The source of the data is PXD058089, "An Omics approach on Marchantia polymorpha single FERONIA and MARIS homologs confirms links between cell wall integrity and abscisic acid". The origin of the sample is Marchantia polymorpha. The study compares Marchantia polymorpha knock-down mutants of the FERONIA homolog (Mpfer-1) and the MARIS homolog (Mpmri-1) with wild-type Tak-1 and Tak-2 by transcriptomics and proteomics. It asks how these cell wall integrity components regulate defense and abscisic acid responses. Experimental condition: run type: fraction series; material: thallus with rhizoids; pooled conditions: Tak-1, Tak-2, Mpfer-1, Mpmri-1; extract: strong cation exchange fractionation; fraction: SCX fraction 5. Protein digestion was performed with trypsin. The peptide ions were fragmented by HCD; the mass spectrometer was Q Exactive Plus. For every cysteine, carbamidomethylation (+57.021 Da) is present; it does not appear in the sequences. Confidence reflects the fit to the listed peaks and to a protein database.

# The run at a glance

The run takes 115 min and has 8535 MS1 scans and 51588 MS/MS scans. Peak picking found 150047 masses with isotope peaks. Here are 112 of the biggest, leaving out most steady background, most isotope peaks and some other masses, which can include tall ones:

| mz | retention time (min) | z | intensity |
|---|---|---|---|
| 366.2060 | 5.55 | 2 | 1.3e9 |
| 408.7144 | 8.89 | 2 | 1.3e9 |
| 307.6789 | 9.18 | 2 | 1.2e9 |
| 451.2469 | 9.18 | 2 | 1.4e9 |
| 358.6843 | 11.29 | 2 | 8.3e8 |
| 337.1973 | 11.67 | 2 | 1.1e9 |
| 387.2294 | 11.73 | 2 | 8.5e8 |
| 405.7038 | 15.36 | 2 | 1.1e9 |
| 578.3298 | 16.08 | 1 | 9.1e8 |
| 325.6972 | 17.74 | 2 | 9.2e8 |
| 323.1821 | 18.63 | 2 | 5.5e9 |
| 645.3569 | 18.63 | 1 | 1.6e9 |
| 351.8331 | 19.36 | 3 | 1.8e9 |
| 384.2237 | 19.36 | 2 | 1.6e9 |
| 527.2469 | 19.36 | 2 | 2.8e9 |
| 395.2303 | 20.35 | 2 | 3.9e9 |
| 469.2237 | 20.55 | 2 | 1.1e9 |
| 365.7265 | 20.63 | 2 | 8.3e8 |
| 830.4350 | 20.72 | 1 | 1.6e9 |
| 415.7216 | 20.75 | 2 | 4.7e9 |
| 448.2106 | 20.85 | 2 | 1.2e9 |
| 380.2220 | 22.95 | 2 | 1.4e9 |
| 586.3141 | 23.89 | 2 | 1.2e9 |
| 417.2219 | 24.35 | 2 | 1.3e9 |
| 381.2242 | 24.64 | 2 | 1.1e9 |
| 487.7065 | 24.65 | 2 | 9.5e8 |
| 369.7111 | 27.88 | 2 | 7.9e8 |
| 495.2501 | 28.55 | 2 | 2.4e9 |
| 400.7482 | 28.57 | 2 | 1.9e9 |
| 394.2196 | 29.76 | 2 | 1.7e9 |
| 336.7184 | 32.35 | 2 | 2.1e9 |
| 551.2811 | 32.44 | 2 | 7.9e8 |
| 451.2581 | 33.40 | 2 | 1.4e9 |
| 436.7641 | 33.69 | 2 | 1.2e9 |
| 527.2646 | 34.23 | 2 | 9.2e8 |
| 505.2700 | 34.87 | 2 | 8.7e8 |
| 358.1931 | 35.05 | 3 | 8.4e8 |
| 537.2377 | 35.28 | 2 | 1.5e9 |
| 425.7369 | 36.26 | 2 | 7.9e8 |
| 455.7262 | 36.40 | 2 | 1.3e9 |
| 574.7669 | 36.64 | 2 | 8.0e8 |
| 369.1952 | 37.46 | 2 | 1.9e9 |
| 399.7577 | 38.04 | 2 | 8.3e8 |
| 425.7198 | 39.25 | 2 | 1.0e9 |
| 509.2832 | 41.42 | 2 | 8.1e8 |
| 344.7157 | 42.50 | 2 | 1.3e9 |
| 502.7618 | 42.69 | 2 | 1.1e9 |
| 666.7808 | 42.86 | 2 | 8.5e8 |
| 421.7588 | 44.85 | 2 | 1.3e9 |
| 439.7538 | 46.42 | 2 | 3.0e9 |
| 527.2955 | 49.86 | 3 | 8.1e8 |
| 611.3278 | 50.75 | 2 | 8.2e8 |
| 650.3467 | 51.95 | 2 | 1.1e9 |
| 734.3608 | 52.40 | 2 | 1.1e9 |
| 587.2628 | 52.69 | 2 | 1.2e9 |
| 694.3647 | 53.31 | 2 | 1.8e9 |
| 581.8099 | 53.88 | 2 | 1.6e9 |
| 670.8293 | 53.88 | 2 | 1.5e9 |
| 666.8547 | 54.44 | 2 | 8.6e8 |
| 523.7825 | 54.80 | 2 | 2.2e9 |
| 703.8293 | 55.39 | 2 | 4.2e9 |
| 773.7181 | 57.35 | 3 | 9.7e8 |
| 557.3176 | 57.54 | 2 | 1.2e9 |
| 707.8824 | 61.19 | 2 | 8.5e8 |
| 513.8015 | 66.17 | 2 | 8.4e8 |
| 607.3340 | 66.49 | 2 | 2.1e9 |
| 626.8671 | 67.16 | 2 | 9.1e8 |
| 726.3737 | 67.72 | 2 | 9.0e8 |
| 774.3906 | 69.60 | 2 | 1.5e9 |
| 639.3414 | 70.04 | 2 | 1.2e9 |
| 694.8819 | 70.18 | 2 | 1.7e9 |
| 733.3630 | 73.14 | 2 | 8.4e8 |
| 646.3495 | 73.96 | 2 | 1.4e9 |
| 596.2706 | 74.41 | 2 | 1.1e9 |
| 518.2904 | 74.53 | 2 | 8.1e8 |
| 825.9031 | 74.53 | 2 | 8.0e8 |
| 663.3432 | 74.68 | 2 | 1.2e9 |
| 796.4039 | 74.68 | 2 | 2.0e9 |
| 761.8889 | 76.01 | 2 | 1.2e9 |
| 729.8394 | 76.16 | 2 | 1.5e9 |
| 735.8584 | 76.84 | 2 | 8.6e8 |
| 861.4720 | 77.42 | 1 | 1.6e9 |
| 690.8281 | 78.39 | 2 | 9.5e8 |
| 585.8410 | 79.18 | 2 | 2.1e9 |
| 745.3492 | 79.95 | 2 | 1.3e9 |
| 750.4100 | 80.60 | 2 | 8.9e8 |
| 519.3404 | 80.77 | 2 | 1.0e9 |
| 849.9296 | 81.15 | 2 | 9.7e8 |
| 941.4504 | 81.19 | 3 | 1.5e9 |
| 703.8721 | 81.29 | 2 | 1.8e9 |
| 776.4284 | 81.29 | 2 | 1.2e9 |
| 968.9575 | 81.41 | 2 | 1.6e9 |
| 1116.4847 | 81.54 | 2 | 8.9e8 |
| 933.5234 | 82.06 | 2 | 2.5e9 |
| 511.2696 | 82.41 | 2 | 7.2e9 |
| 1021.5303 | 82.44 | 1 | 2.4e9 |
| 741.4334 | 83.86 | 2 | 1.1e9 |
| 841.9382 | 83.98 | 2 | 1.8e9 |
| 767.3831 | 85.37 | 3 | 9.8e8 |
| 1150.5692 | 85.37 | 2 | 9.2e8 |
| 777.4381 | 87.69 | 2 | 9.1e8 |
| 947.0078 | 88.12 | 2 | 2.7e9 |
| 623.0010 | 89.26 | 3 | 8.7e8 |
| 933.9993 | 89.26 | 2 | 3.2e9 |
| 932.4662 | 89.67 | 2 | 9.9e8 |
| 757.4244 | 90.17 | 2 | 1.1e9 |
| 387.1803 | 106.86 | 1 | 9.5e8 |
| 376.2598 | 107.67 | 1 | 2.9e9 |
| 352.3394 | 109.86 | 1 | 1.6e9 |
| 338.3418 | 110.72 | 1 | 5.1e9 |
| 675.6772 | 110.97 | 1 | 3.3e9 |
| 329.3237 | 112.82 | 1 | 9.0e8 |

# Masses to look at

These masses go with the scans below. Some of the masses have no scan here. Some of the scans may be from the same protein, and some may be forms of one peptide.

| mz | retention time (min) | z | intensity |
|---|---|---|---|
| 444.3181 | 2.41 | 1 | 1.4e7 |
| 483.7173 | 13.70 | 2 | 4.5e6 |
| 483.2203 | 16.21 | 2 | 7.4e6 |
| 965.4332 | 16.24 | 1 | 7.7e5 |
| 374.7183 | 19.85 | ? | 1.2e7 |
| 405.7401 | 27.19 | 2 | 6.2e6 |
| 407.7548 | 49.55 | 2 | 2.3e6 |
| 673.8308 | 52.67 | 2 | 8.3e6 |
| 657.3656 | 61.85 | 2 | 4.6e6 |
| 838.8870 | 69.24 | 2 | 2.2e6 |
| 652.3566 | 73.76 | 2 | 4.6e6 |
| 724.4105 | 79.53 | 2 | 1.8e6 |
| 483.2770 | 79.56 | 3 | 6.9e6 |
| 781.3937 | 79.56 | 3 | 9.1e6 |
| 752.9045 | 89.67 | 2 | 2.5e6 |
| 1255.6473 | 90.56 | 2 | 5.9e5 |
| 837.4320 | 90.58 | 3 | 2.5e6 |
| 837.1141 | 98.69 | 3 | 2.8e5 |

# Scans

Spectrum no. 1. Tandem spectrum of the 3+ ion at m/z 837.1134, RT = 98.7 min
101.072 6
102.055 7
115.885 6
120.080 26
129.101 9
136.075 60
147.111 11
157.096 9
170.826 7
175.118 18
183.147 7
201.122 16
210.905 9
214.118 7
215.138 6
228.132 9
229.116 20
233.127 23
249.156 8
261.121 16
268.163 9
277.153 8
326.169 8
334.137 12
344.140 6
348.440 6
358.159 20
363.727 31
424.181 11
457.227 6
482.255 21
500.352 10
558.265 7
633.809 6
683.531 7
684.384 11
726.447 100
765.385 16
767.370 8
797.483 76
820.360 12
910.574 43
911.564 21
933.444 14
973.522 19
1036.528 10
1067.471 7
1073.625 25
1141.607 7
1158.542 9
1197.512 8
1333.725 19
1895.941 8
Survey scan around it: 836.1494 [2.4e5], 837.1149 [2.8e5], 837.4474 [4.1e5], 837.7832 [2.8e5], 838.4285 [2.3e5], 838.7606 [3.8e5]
Interpretation: IDEVFTDIVGSPYYIAPEVLLR
Certainty: very high, 99%
Matched peaks: 102.055 E immonium, 120.080 F immonium, 129.101 int VG-CO, 136.075 Y immonium, 157.096 int VG, 175.118 y1, 201.122 a2, 229.116 b2, 233.127 int PY-CO, 249.156 int YI-CO, 261.121 int PY, 277.153 int YI, 326.169 int PEV, 344.140 int DEV, 358.159 b3, 363.727 y6^2+, 424.181 int PYY, 457.227 b4, 500.352 y4, 726.447 y6, 797.483 y7, 820.360 b7, 910.574 y8, 933.444 b8, 1073.625 y9, 1158.542 b11-H2O, 1333.725 y11

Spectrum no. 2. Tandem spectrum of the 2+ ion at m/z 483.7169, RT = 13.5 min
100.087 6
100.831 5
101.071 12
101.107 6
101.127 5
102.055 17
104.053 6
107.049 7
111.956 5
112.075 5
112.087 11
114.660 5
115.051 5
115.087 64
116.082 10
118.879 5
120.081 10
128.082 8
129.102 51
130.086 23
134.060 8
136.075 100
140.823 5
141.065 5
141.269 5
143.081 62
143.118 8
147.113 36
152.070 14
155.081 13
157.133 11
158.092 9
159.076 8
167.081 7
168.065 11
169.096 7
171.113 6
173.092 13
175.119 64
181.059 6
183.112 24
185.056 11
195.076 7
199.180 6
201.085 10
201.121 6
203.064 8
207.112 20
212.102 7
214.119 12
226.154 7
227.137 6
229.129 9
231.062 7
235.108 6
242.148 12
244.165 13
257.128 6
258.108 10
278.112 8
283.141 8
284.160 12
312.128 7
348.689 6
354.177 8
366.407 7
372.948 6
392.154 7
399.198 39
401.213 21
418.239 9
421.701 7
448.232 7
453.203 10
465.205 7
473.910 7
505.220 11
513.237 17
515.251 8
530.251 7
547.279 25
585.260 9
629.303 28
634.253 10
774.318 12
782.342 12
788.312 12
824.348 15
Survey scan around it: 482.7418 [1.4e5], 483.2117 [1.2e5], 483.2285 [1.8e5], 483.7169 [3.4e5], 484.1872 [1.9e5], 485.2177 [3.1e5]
Interpretation: unassigned

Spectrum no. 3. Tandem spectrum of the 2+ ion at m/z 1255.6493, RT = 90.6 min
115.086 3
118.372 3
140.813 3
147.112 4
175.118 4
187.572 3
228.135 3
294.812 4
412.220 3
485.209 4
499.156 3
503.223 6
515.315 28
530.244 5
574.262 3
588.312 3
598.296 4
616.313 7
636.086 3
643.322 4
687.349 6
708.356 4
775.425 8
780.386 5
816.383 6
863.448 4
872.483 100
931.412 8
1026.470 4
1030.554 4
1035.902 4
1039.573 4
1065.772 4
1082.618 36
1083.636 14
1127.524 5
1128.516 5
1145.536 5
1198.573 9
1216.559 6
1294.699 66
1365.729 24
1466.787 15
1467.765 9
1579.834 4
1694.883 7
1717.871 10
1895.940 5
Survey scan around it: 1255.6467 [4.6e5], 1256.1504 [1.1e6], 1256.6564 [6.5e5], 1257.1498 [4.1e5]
Interpretation: ALGCTLAEDLTAPDPLPPYPASIK
Certainty: very high, 99%
Matched peaks: 147.112 y1, 485.209 b5-H2O, 503.223 b5, 515.315 y5, 588.312 a6, 598.296 b6-H2O, 616.313 b6, 687.349 b7, 775.425 y7, 816.383 b8, 872.483 y8, 931.412 b9, 1026.470 b10-H2O, 1082.618 y10, 1127.524 b11-H2O, 1145.536 b11, 1198.573 b12-H2O, 1216.559 b12, 1294.699 y12, 1365.729 y13, 1466.787 y14, 1579.834 y15, 1694.883 y16

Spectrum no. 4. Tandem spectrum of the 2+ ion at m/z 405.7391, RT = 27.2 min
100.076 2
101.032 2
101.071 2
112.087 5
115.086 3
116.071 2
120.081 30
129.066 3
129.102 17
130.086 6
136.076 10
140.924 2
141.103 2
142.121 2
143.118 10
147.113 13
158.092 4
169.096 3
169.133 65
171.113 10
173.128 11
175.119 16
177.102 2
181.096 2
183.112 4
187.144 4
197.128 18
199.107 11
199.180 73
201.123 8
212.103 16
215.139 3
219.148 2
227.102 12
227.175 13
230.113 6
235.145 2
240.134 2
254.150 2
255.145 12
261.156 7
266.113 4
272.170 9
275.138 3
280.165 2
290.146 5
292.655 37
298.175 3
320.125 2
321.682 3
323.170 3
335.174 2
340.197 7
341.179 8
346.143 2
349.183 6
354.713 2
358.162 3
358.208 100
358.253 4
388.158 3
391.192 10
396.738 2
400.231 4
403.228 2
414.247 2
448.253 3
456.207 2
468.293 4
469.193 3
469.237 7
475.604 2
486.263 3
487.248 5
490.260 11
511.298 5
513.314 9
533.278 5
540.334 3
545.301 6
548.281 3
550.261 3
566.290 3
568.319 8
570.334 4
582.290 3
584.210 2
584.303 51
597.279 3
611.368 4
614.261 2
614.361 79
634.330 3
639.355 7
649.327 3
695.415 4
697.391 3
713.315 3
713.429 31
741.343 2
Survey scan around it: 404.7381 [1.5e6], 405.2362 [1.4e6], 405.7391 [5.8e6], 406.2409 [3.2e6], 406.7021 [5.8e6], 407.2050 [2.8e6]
Interpretation: ILPEPNK
Certainty: very high, 98%
Matched peaks: 129.102 y1-H2O, 130.086 y1-NH3, 147.113 y1, 199.180 a2, 227.175 b2, 261.156 y2, 292.655 y5^2+, 340.197 y3-H2O, 341.179 y3-NH3, 358.208 y3, 396.738 precursor-H2O^2+, 469.237 y4-H2O, 487.248 y4, 566.290 y5-H2O, 584.303 y5, 697.391 y6

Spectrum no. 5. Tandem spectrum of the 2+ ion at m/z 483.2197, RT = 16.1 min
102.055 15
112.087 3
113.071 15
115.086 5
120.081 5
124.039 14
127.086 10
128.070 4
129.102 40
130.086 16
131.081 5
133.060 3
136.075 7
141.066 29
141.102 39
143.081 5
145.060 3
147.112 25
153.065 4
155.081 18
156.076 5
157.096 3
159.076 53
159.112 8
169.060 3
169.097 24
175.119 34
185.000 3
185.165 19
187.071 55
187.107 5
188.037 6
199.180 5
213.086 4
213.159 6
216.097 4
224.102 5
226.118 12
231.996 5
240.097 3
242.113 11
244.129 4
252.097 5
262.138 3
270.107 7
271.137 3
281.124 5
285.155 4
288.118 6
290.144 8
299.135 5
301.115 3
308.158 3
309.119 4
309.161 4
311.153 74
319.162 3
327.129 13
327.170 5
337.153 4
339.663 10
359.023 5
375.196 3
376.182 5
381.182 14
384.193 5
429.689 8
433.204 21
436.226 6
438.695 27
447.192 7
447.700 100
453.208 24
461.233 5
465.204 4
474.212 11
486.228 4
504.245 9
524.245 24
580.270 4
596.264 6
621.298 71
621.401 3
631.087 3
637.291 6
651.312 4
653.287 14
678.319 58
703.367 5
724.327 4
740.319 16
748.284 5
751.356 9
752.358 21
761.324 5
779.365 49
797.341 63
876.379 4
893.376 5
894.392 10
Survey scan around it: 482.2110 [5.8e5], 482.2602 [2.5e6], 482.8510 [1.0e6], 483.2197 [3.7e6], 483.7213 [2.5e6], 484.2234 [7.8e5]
Interpretation: GETGPAYDR
Certainty: very high, 98%
Matched peaks: 102.055 E immonium, 112.087 R-NH3 immonium, 136.075 Y immonium, 159.076 a2, 169.060 b2-H2O, 175.119 y1, 187.071 b2, 226.118 int GPA, 270.107 b3-H2O, 288.118 b3, 290.144 y2, 311.153 y5^2+, 327.129 b4-H2O, 339.663 y6^2+, 381.182 y7-H2O^2+, 453.208 y3, 474.212 precursor-H2O^2+, 524.245 y4, 621.298 y5, 678.319 y6, 779.365 y7

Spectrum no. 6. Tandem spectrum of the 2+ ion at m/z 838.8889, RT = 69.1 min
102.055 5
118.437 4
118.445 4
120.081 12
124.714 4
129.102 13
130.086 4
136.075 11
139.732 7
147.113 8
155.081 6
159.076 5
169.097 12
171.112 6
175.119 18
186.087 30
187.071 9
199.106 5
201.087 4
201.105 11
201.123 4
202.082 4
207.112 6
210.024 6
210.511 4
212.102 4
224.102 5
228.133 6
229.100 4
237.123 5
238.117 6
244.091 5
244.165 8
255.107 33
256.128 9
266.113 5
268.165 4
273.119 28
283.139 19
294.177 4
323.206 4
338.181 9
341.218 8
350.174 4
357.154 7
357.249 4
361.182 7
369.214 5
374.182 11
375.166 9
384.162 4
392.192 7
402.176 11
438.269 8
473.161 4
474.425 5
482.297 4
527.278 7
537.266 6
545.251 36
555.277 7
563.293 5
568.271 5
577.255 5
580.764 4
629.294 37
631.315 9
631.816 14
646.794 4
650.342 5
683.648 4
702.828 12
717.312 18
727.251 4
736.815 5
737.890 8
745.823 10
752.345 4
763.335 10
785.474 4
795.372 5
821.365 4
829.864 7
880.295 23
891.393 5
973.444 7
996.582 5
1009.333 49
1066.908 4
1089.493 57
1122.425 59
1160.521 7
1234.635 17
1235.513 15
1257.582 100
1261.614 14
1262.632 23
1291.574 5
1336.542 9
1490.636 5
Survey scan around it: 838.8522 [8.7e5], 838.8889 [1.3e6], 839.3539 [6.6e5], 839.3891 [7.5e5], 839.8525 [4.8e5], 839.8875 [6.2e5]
Interpretation: ANSFPAPTQWSEGER
Certainty: very high, 99%
Matched peaks: 102.055 E immonium, 120.081 F immonium, 175.119 y1, 186.087 b2, 255.107 b3-H2O, 273.119 b3, 361.182 y3, 402.176 b4-H2O, 545.251 y9^2+, 577.255 y5, 580.764 y10^2+, 629.294 y11^2+, 702.828 y12^2+, 763.335 y6, 891.393 y7, 1089.493 y9, 1160.521 y10, 1257.582 y11

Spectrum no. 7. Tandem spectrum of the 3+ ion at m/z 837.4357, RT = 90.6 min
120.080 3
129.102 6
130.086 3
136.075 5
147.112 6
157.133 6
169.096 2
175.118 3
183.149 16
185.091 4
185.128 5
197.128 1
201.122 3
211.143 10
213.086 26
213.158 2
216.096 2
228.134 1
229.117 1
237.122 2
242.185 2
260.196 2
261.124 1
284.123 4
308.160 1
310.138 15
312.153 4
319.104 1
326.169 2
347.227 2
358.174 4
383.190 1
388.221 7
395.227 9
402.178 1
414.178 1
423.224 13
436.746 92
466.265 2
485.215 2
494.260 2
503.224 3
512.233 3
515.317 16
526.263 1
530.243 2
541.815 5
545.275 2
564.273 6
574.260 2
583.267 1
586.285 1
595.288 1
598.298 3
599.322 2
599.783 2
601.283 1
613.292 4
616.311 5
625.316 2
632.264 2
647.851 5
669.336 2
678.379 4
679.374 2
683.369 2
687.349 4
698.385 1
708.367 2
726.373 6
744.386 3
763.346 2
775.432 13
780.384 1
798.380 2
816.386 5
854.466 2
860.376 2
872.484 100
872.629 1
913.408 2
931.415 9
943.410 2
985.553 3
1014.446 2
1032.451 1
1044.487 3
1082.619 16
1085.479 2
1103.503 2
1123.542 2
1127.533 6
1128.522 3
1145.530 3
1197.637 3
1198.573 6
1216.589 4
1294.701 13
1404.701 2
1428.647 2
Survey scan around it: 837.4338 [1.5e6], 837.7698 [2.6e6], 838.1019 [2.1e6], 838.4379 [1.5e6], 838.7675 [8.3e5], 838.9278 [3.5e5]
Same neutral mass as scan 3, at another charge and at about the same time. Recurring here: that scan's b9, b11, y1, y5, y7, y8, y10 and y12.
Interpretation: ALGCTLAEDLTAPDPLPPYPASIK
Certainty: very high, 99%
Matched peaks: 129.102 y1-H2O, 130.086 y1-NH3, 136.075 Y immonium, 147.112 y1, 157.133 a2, 169.096 int AP, 183.149 int PL-CO, 185.091 int PD-CO, 185.128 b2, 201.122 y4-NH3^2+, 211.143 int PL, 213.086 int PD, 229.117 int DL, 242.185 y2-H2O, 260.196 y2, 261.124 int PY, 284.123 int APD, 310.138 int PDP, 319.104 int GCT, 326.169 int DPL, 347.227 y3, 358.174 int PPY, 388.221 y7^2+, 402.178 b4, 423.224 int PDPL, 436.746 y8^2+, 485.215 b5-H2O, 503.224 b5, 515.317 y5, 526.263 int PPYPA, 541.815 y10^2+, 598.298 b6-H2O, 599.322 y11^2+, 613.292 int PPYPAS, 616.311 b6, 647.851 y12^2+, 669.336 b7-H2O, 678.379 y6, 683.369 y13^2+, 687.349 b7, 775.432 y7, 798.380 b8-H2O, 816.386 b8, 854.466 y8-H2O, 872.484 y8, 913.408 b9-H2O, 931.415 b9, 985.553 y9, 1044.487 b10, 1082.619 y10, 1127.533 b11-H2O, 1145.530 b11, 1197.637 y11, 1198.573 b12-H2O, 1216.589 b12, 1294.701 y12, 1428.647 b14

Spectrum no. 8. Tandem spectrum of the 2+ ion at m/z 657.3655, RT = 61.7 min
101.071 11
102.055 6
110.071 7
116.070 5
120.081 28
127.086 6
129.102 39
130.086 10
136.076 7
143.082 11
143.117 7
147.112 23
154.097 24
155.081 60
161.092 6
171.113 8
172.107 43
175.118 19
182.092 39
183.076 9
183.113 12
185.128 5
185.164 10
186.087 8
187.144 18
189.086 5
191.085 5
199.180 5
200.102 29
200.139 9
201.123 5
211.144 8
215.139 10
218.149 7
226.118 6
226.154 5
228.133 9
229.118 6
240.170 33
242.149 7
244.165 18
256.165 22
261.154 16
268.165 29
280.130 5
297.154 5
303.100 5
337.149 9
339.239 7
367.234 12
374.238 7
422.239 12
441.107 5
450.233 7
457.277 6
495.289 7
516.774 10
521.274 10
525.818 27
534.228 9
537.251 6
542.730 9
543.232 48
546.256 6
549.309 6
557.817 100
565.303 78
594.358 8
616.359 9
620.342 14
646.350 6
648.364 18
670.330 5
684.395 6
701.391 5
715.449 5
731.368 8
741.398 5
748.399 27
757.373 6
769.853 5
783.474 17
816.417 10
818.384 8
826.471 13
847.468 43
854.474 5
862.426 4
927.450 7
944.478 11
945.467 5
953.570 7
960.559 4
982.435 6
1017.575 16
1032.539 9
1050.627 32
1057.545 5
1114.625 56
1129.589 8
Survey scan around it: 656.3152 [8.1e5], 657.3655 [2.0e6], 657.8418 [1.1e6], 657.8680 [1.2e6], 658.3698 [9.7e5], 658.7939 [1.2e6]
Interpretation: QAPGIVQVM[+15.9949]LNK
Certainty: very high, 99%
Matched peaks: 101.071 a1, 129.102 y1-H2O, 130.086 y1-NH3, 147.112 y1, 172.107 a2, 182.092 b2-H2O, 183.076 b2-NH3, 200.102 b2, 226.118 int APG, 261.154 y2, 268.165 int PGI, 280.130 b3-NH3, 297.154 b3, 337.149 b4-NH3, 367.234 int PGIV, 374.238 y3, 450.233 b5-NH3, 457.277 y4-CH4SO, 495.289 int PGIVQ, 521.274 y4, 525.818 y10-CH4SO^2+, 557.817 y10^2+, 594.358 int PGIVQV, 620.342 y5, 648.364 precursor-H2O^2+, 731.368 y6-NH3, 748.399 y6, 783.474 y7-CH4SO, 847.468 y7, 953.570 y9-CH4SO, 960.559 y8, 1017.575 y9, 1050.627 y10-CH4SO, 1114.625 y10

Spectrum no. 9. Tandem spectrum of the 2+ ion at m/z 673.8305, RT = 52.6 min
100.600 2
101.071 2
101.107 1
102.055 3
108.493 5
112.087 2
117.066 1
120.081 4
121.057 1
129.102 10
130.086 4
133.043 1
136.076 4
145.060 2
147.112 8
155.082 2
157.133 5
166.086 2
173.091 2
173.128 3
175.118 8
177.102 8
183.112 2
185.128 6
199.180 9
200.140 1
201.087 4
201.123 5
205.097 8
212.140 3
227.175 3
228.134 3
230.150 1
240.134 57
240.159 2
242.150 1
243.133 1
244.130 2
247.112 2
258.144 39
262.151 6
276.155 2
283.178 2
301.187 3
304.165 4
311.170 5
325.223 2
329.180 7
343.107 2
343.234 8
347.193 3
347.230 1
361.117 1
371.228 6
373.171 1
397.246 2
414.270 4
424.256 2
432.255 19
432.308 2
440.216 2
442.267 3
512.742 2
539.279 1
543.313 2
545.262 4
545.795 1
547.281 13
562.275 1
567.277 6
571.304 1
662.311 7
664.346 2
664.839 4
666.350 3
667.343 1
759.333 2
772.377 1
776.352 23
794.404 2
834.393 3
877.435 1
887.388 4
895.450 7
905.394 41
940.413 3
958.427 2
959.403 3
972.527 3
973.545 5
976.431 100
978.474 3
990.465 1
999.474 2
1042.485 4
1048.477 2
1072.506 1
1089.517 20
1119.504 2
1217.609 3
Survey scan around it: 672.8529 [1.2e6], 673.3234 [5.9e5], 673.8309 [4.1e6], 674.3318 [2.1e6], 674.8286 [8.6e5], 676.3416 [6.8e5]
Interpretation: GSLIAENDDGLSR
Certainty: very high, 99%
Matched peaks: 102.055 E immonium, 112.087 R-NH3 immonium, 117.066 a2, 145.060 b2, 157.133 int IA-CO, 173.091 int AE-CO, 173.128 int SL-CO, 175.118 y1, 183.112 int SL-H2O, 185.128 int IA, 199.180 int LI-CO, 201.087 int AE, 201.123 int SL, 227.175 int LI, 230.150 a3, 240.134 b3-H2O, 258.144 b3, 262.151 y2, 343.234 a4, 371.228 b4, 373.171 int DGLS, 414.270 a5, 424.256 b5-H2O, 432.255 y4, 442.267 b5, 543.313 a6, 545.262 y10^2+, 547.281 y5, 571.304 b6, 662.311 y6, 667.343 b7-H2O, 759.333 y7-NH3, 776.352 y7, 887.388 y8-H2O, 905.394 y8, 958.427 y9-H2O, 959.403 y9-NH3, 976.431 y9, 1089.517 y10

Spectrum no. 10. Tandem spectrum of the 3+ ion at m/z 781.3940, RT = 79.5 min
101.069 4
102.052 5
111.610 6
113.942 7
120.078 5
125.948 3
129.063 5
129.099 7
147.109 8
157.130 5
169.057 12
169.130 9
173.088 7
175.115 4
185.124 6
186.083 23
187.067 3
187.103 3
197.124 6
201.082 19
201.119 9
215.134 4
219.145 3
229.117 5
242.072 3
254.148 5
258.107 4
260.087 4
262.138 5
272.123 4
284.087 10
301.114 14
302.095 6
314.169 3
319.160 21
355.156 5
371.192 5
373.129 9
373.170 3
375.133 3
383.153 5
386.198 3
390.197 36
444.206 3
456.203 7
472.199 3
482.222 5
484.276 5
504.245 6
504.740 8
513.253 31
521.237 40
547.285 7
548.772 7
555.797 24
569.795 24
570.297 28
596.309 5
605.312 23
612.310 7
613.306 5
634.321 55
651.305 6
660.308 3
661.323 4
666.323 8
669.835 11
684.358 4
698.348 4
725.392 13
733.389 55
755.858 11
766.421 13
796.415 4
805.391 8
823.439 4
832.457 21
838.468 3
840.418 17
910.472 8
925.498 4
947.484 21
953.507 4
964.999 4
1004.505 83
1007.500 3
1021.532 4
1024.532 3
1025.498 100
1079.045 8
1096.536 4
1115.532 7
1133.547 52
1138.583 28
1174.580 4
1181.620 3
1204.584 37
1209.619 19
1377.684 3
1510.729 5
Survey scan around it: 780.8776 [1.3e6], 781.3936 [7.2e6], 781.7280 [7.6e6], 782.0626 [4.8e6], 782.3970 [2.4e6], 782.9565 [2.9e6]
Interpretation: GQDIRPVGSDIAEGDVVLMAGDK
Certainty: very high, 99%
Matched peaks: 229.117 int DI, 254.148 int PVG, 258.107 int AEG, 260.087 int GSD, 262.138 y2, 272.123 int GDV, 284.087 b3-NH3, 301.114 b3, 302.095 int EGD, 314.169 int IAE, 319.160 y3, 371.192 int IAEG, 373.170 y4-NH3, 375.133 int MAGD, 390.197 y4, 504.245 b10-H2O^2+, 504.740 b10-NH3^2+, 513.253 b10^2+, 521.237 y5, 569.795 b11^2+, 570.297 b5, 596.309 b12-H2O^2+, 605.312 b12^2+, 634.321 y6, 661.323 b13-NH3^2+, 669.835 b13^2+, 698.348 b14^2+, 733.389 y7, 755.858 b15^2+, 766.421 b7, 805.391 b16^2+, 823.439 b8, 832.457 y8, 910.472 b9, 947.484 y9, 1004.505 y10, 1021.532 y20^2+, 1025.498 b10, 1079.045 y21^2+, 1115.532 y11-H2O, 1133.547 y11, 1138.583 b11, 1181.620 a12, 1204.584 y12, 1209.619 b12, 1377.684 b14-H2O

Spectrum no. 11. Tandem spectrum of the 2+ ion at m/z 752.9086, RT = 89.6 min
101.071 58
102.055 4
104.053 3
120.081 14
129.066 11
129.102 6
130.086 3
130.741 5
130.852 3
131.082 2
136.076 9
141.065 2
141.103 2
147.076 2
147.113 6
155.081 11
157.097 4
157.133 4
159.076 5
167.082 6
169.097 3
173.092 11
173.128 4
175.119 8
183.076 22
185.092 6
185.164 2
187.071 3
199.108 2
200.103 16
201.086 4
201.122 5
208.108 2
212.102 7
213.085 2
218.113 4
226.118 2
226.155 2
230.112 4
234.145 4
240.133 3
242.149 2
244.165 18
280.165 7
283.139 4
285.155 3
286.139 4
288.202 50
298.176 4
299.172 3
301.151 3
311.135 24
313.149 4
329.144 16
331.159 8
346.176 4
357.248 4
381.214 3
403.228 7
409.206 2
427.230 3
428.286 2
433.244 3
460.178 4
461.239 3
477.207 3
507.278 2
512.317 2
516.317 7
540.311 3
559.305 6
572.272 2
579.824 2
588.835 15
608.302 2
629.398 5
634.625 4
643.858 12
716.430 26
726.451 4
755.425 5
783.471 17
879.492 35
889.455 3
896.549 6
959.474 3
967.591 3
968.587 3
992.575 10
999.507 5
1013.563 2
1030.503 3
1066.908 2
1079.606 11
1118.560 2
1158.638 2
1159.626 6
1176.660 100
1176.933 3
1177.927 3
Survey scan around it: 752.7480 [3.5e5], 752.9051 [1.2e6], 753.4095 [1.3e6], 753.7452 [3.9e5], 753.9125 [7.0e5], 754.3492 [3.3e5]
Interpretation: EAQPSLYSLIDLR
Certainty: high, 90%
Matched peaks: 101.071 Q immonium, 102.055 a1, 136.076 Y immonium, 157.097 int PS-CO, 167.082 int PS-H2O, 173.092 a2, 173.128 int SL-CO, 175.119 y1, 183.076 b2-H2O, 185.092 int PS, 200.103 int AQ, 201.086 b2, 201.122 int SL, 226.118 int QP, 280.165 int PSL-H2O, 288.202 y2, 298.176 int PSL, 301.151 a3, 311.135 b3-H2O, 313.149 int QPS, 329.144 b3, 403.228 y3, 461.239 int PSLY, 516.317 y4, 540.311 y9^2+, 579.824 y10-H2O^2+, 588.835 y10^2+, 608.302 b6-H2O, 629.398 y5, 643.858 y11-H2O^2+, 716.430 y6, 879.492 y7, 992.575 y8, 1079.606 y9, 1158.638 y10-H2O, 1159.626 y10-NH3, 1176.660 y10

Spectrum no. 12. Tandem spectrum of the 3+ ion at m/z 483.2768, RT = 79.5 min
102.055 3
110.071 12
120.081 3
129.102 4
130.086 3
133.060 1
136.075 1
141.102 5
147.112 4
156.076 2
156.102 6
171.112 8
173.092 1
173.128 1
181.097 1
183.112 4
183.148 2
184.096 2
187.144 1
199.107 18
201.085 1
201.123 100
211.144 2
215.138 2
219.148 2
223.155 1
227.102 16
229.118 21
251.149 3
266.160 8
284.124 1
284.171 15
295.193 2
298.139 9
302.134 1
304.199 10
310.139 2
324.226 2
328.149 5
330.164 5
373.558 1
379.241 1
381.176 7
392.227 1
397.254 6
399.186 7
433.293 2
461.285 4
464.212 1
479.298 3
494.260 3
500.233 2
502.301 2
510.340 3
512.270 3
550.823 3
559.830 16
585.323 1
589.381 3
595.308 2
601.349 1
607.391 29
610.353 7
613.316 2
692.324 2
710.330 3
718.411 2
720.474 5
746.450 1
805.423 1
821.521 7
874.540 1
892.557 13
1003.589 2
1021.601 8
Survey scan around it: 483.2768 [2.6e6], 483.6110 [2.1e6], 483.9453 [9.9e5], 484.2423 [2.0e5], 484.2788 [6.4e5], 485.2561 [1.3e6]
Interpretation: DITPEATLPLLHK
Certainty: very high, 99%
Matched peaks: 102.055 E immonium, 110.071 H immonium, 129.102 y1-H2O, 130.086 y1-NH3, 147.112 y1, 171.112 int TP-CO, 173.092 int AT, 181.097 int TP-H2O, 183.148 int LP-CO, 187.144 int IT-CO, 199.107 int TP, 201.085 int EA, 201.123 a2, 211.144 int LP, 215.138 int IT, 223.155 int LH-CO, 227.102 int PE, 229.118 b2, 251.149 int LH, 266.160 y2-H2O, 284.124 int EAT-H2O, 284.171 y2, 298.139 int PEA, 302.134 int EAT, 304.199 y5^2+, 310.139 int TPE-H2O, 324.226 int LPL, 328.149 int TPE, 330.164 b3, 373.558 y10^3+, 397.254 y3, 399.186 int TPEA, 461.285 int PLLH, 502.301 y9-H2O^2+, 510.340 y4, 512.270 int PEATL, 550.823 y10-H2O^2+, 559.830 y10^2+, 601.349 y11-H2O^2+, 607.391 y5, 610.353 y11^2+, 710.330 b7-H2O, 720.474 y6, 821.521 y7, 874.540 y8-H2O, 892.557 y8, 1003.589 y9-H2O, 1021.601 y9

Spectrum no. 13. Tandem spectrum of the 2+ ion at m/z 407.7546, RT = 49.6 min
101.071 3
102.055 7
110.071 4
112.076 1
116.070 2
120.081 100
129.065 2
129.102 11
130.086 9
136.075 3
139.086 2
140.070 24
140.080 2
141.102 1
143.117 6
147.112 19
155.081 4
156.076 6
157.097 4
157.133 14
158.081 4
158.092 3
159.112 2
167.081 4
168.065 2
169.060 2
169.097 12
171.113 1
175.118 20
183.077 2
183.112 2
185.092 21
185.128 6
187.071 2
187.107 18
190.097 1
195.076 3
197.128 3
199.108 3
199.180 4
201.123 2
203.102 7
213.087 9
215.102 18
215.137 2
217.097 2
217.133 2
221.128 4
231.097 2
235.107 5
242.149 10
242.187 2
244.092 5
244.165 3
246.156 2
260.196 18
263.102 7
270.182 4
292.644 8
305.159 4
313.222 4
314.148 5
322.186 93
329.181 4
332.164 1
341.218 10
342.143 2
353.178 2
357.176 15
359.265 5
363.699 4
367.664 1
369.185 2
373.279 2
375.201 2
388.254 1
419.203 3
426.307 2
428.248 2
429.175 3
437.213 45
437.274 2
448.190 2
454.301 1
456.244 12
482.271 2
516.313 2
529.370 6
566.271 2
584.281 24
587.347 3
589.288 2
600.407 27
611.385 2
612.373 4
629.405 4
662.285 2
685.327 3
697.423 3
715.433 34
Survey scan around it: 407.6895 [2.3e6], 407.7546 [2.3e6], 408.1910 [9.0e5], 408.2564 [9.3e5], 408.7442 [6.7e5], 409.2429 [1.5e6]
Interpretation: VDAGLVIK
Certainty: high, 90%
Matched peaks: 129.102 y1-H2O, 130.086 y1-NH3, 147.112 y1, 187.107 a2, 215.102 b2, 242.149 int AGL, 242.187 y2-H2O, 244.092 int DAG, 260.196 y2, 270.182 int GLV, 341.218 int AGLV, 357.176 int DAGL, 359.265 y3, 428.248 a5, 456.244 b5, 529.370 y5, 600.407 y6, 697.423 y7-H2O, 715.433 y7

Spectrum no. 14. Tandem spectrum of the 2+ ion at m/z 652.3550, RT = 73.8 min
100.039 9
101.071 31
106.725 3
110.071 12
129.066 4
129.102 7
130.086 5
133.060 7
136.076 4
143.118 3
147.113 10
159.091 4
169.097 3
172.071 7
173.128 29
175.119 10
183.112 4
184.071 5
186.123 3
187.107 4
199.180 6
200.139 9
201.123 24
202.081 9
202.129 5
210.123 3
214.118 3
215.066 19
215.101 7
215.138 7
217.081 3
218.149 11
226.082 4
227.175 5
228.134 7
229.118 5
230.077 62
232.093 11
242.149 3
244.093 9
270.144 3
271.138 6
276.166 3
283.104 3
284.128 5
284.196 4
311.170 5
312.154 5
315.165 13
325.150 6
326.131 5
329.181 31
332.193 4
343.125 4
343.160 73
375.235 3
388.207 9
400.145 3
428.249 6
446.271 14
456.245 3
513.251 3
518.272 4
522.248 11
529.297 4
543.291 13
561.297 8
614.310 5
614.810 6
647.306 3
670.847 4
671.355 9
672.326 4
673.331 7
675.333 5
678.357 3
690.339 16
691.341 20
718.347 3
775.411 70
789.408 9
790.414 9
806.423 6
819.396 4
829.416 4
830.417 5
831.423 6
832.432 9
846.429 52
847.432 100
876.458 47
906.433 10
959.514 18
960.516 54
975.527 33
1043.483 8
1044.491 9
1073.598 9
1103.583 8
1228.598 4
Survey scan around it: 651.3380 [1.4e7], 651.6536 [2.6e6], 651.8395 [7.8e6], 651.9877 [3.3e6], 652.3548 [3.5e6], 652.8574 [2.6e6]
Interpretation: SLQVTPTAMLSR
Certainty: high, 95%
Matched peaks: 101.071 Q immonium, 173.128 a2, 175.119 y1, 183.112 b2-H2O, 201.123 b2, 270.144 int PTA, 311.170 b3-H2O, 312.154 b3-NH3, 329.181 b3, 375.235 y3, 388.207 y7^2+, 428.249 b4, 529.297 b5, 543.291 y10-H2O^2+, 678.357 y6, 775.411 y7, 876.458 y8, 975.527 y9, 1103.583 y10

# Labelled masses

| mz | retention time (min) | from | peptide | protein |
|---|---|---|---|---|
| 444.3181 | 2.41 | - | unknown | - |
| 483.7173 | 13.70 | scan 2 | unknown | - |
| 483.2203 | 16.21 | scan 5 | GETGPAYDR | Glycosyl transferase family 3 domain-containing protein (A0A176WJE7) |
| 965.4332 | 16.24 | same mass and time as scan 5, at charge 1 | GETGPAYDR | Glycosyl transferase family 3 domain-containing protein (A0A176WJE7) |
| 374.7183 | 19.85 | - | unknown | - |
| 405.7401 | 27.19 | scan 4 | ILPEPNK | Glycosyl transferase family 3 domain-containing protein (A0A176WJE7) |
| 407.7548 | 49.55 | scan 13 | VDAGLVIK | Glycosyl transferase family 3 domain-containing protein (A0A176WJE7) |
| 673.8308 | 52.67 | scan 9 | GSLIAENDDGLSR | Glycosyl transferase family 3 domain-containing protein (A0A176WJE7) |
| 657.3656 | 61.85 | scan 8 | QAPGIVQVM[+15.9949]LNK | Molybdopterin biosynthesis protein CNX1 (A0A176WB58) |
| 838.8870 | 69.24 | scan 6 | ANSFPAPTQWSEGER | Glycosyl transferase family 3 domain-containing protein (A0A176WJE7) |
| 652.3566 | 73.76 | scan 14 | SLQVTPTAMLSR | Molybdopterin biosynthesis protein CNX1 (A0A176WB58) |
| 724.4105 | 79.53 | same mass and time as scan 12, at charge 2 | DITPEATLPLLHK | Molybdopterin biosynthesis protein CNX1 (A0A176WB58) |
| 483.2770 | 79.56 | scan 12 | DITPEATLPLLHK | Molybdopterin biosynthesis protein CNX1 (A0A176WB58) |
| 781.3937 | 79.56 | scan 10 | GQDIRPVGSDIAEGDVVLMAGDK | Molybdopterin biosynthesis protein CNX1 (A0A176WB58) |
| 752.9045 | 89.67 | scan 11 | EAQPSLYSLIDLR | Glycosyl transferase family 3 domain-containing protein (A0A176WJE7) |
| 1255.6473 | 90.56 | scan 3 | ALGCTLAEDLTAPDPLPPYPASIK | Molybdopterin biosynthesis protein CNX1 (A0A176WB58) |
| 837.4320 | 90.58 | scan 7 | ALGCTLAEDLTAPDPLPPYPASIK | Molybdopterin biosynthesis protein CNX1 (A0A176WB58) |
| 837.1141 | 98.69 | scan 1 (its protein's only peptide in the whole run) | IDEVFTDIVGSPYYIAPEVLLR | non-specific serine/threonine protein kinase (A0A176VNU7) (rests on one peptide) |

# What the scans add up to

- Scans 3, 7, 8, 10, 12 and 14: 5 peptides of Molybdopterin biosynthesis protein CNX1 (AXG93_4295s1190, A0A176WB58). These scans cover residues 45-68, 119-141 and 546-582 of its 672 residues.
- Scans 4, 5, 6, 9, 11 and 13: 6 peptides of Glycosyl transferase family 3 domain-containing protein (AXG93_4773s1320, A0A176WJE7). These scans cover residues 112-118, 180-194, 408-420, 469-476, 511-523 and 562-570 of its 621 residues.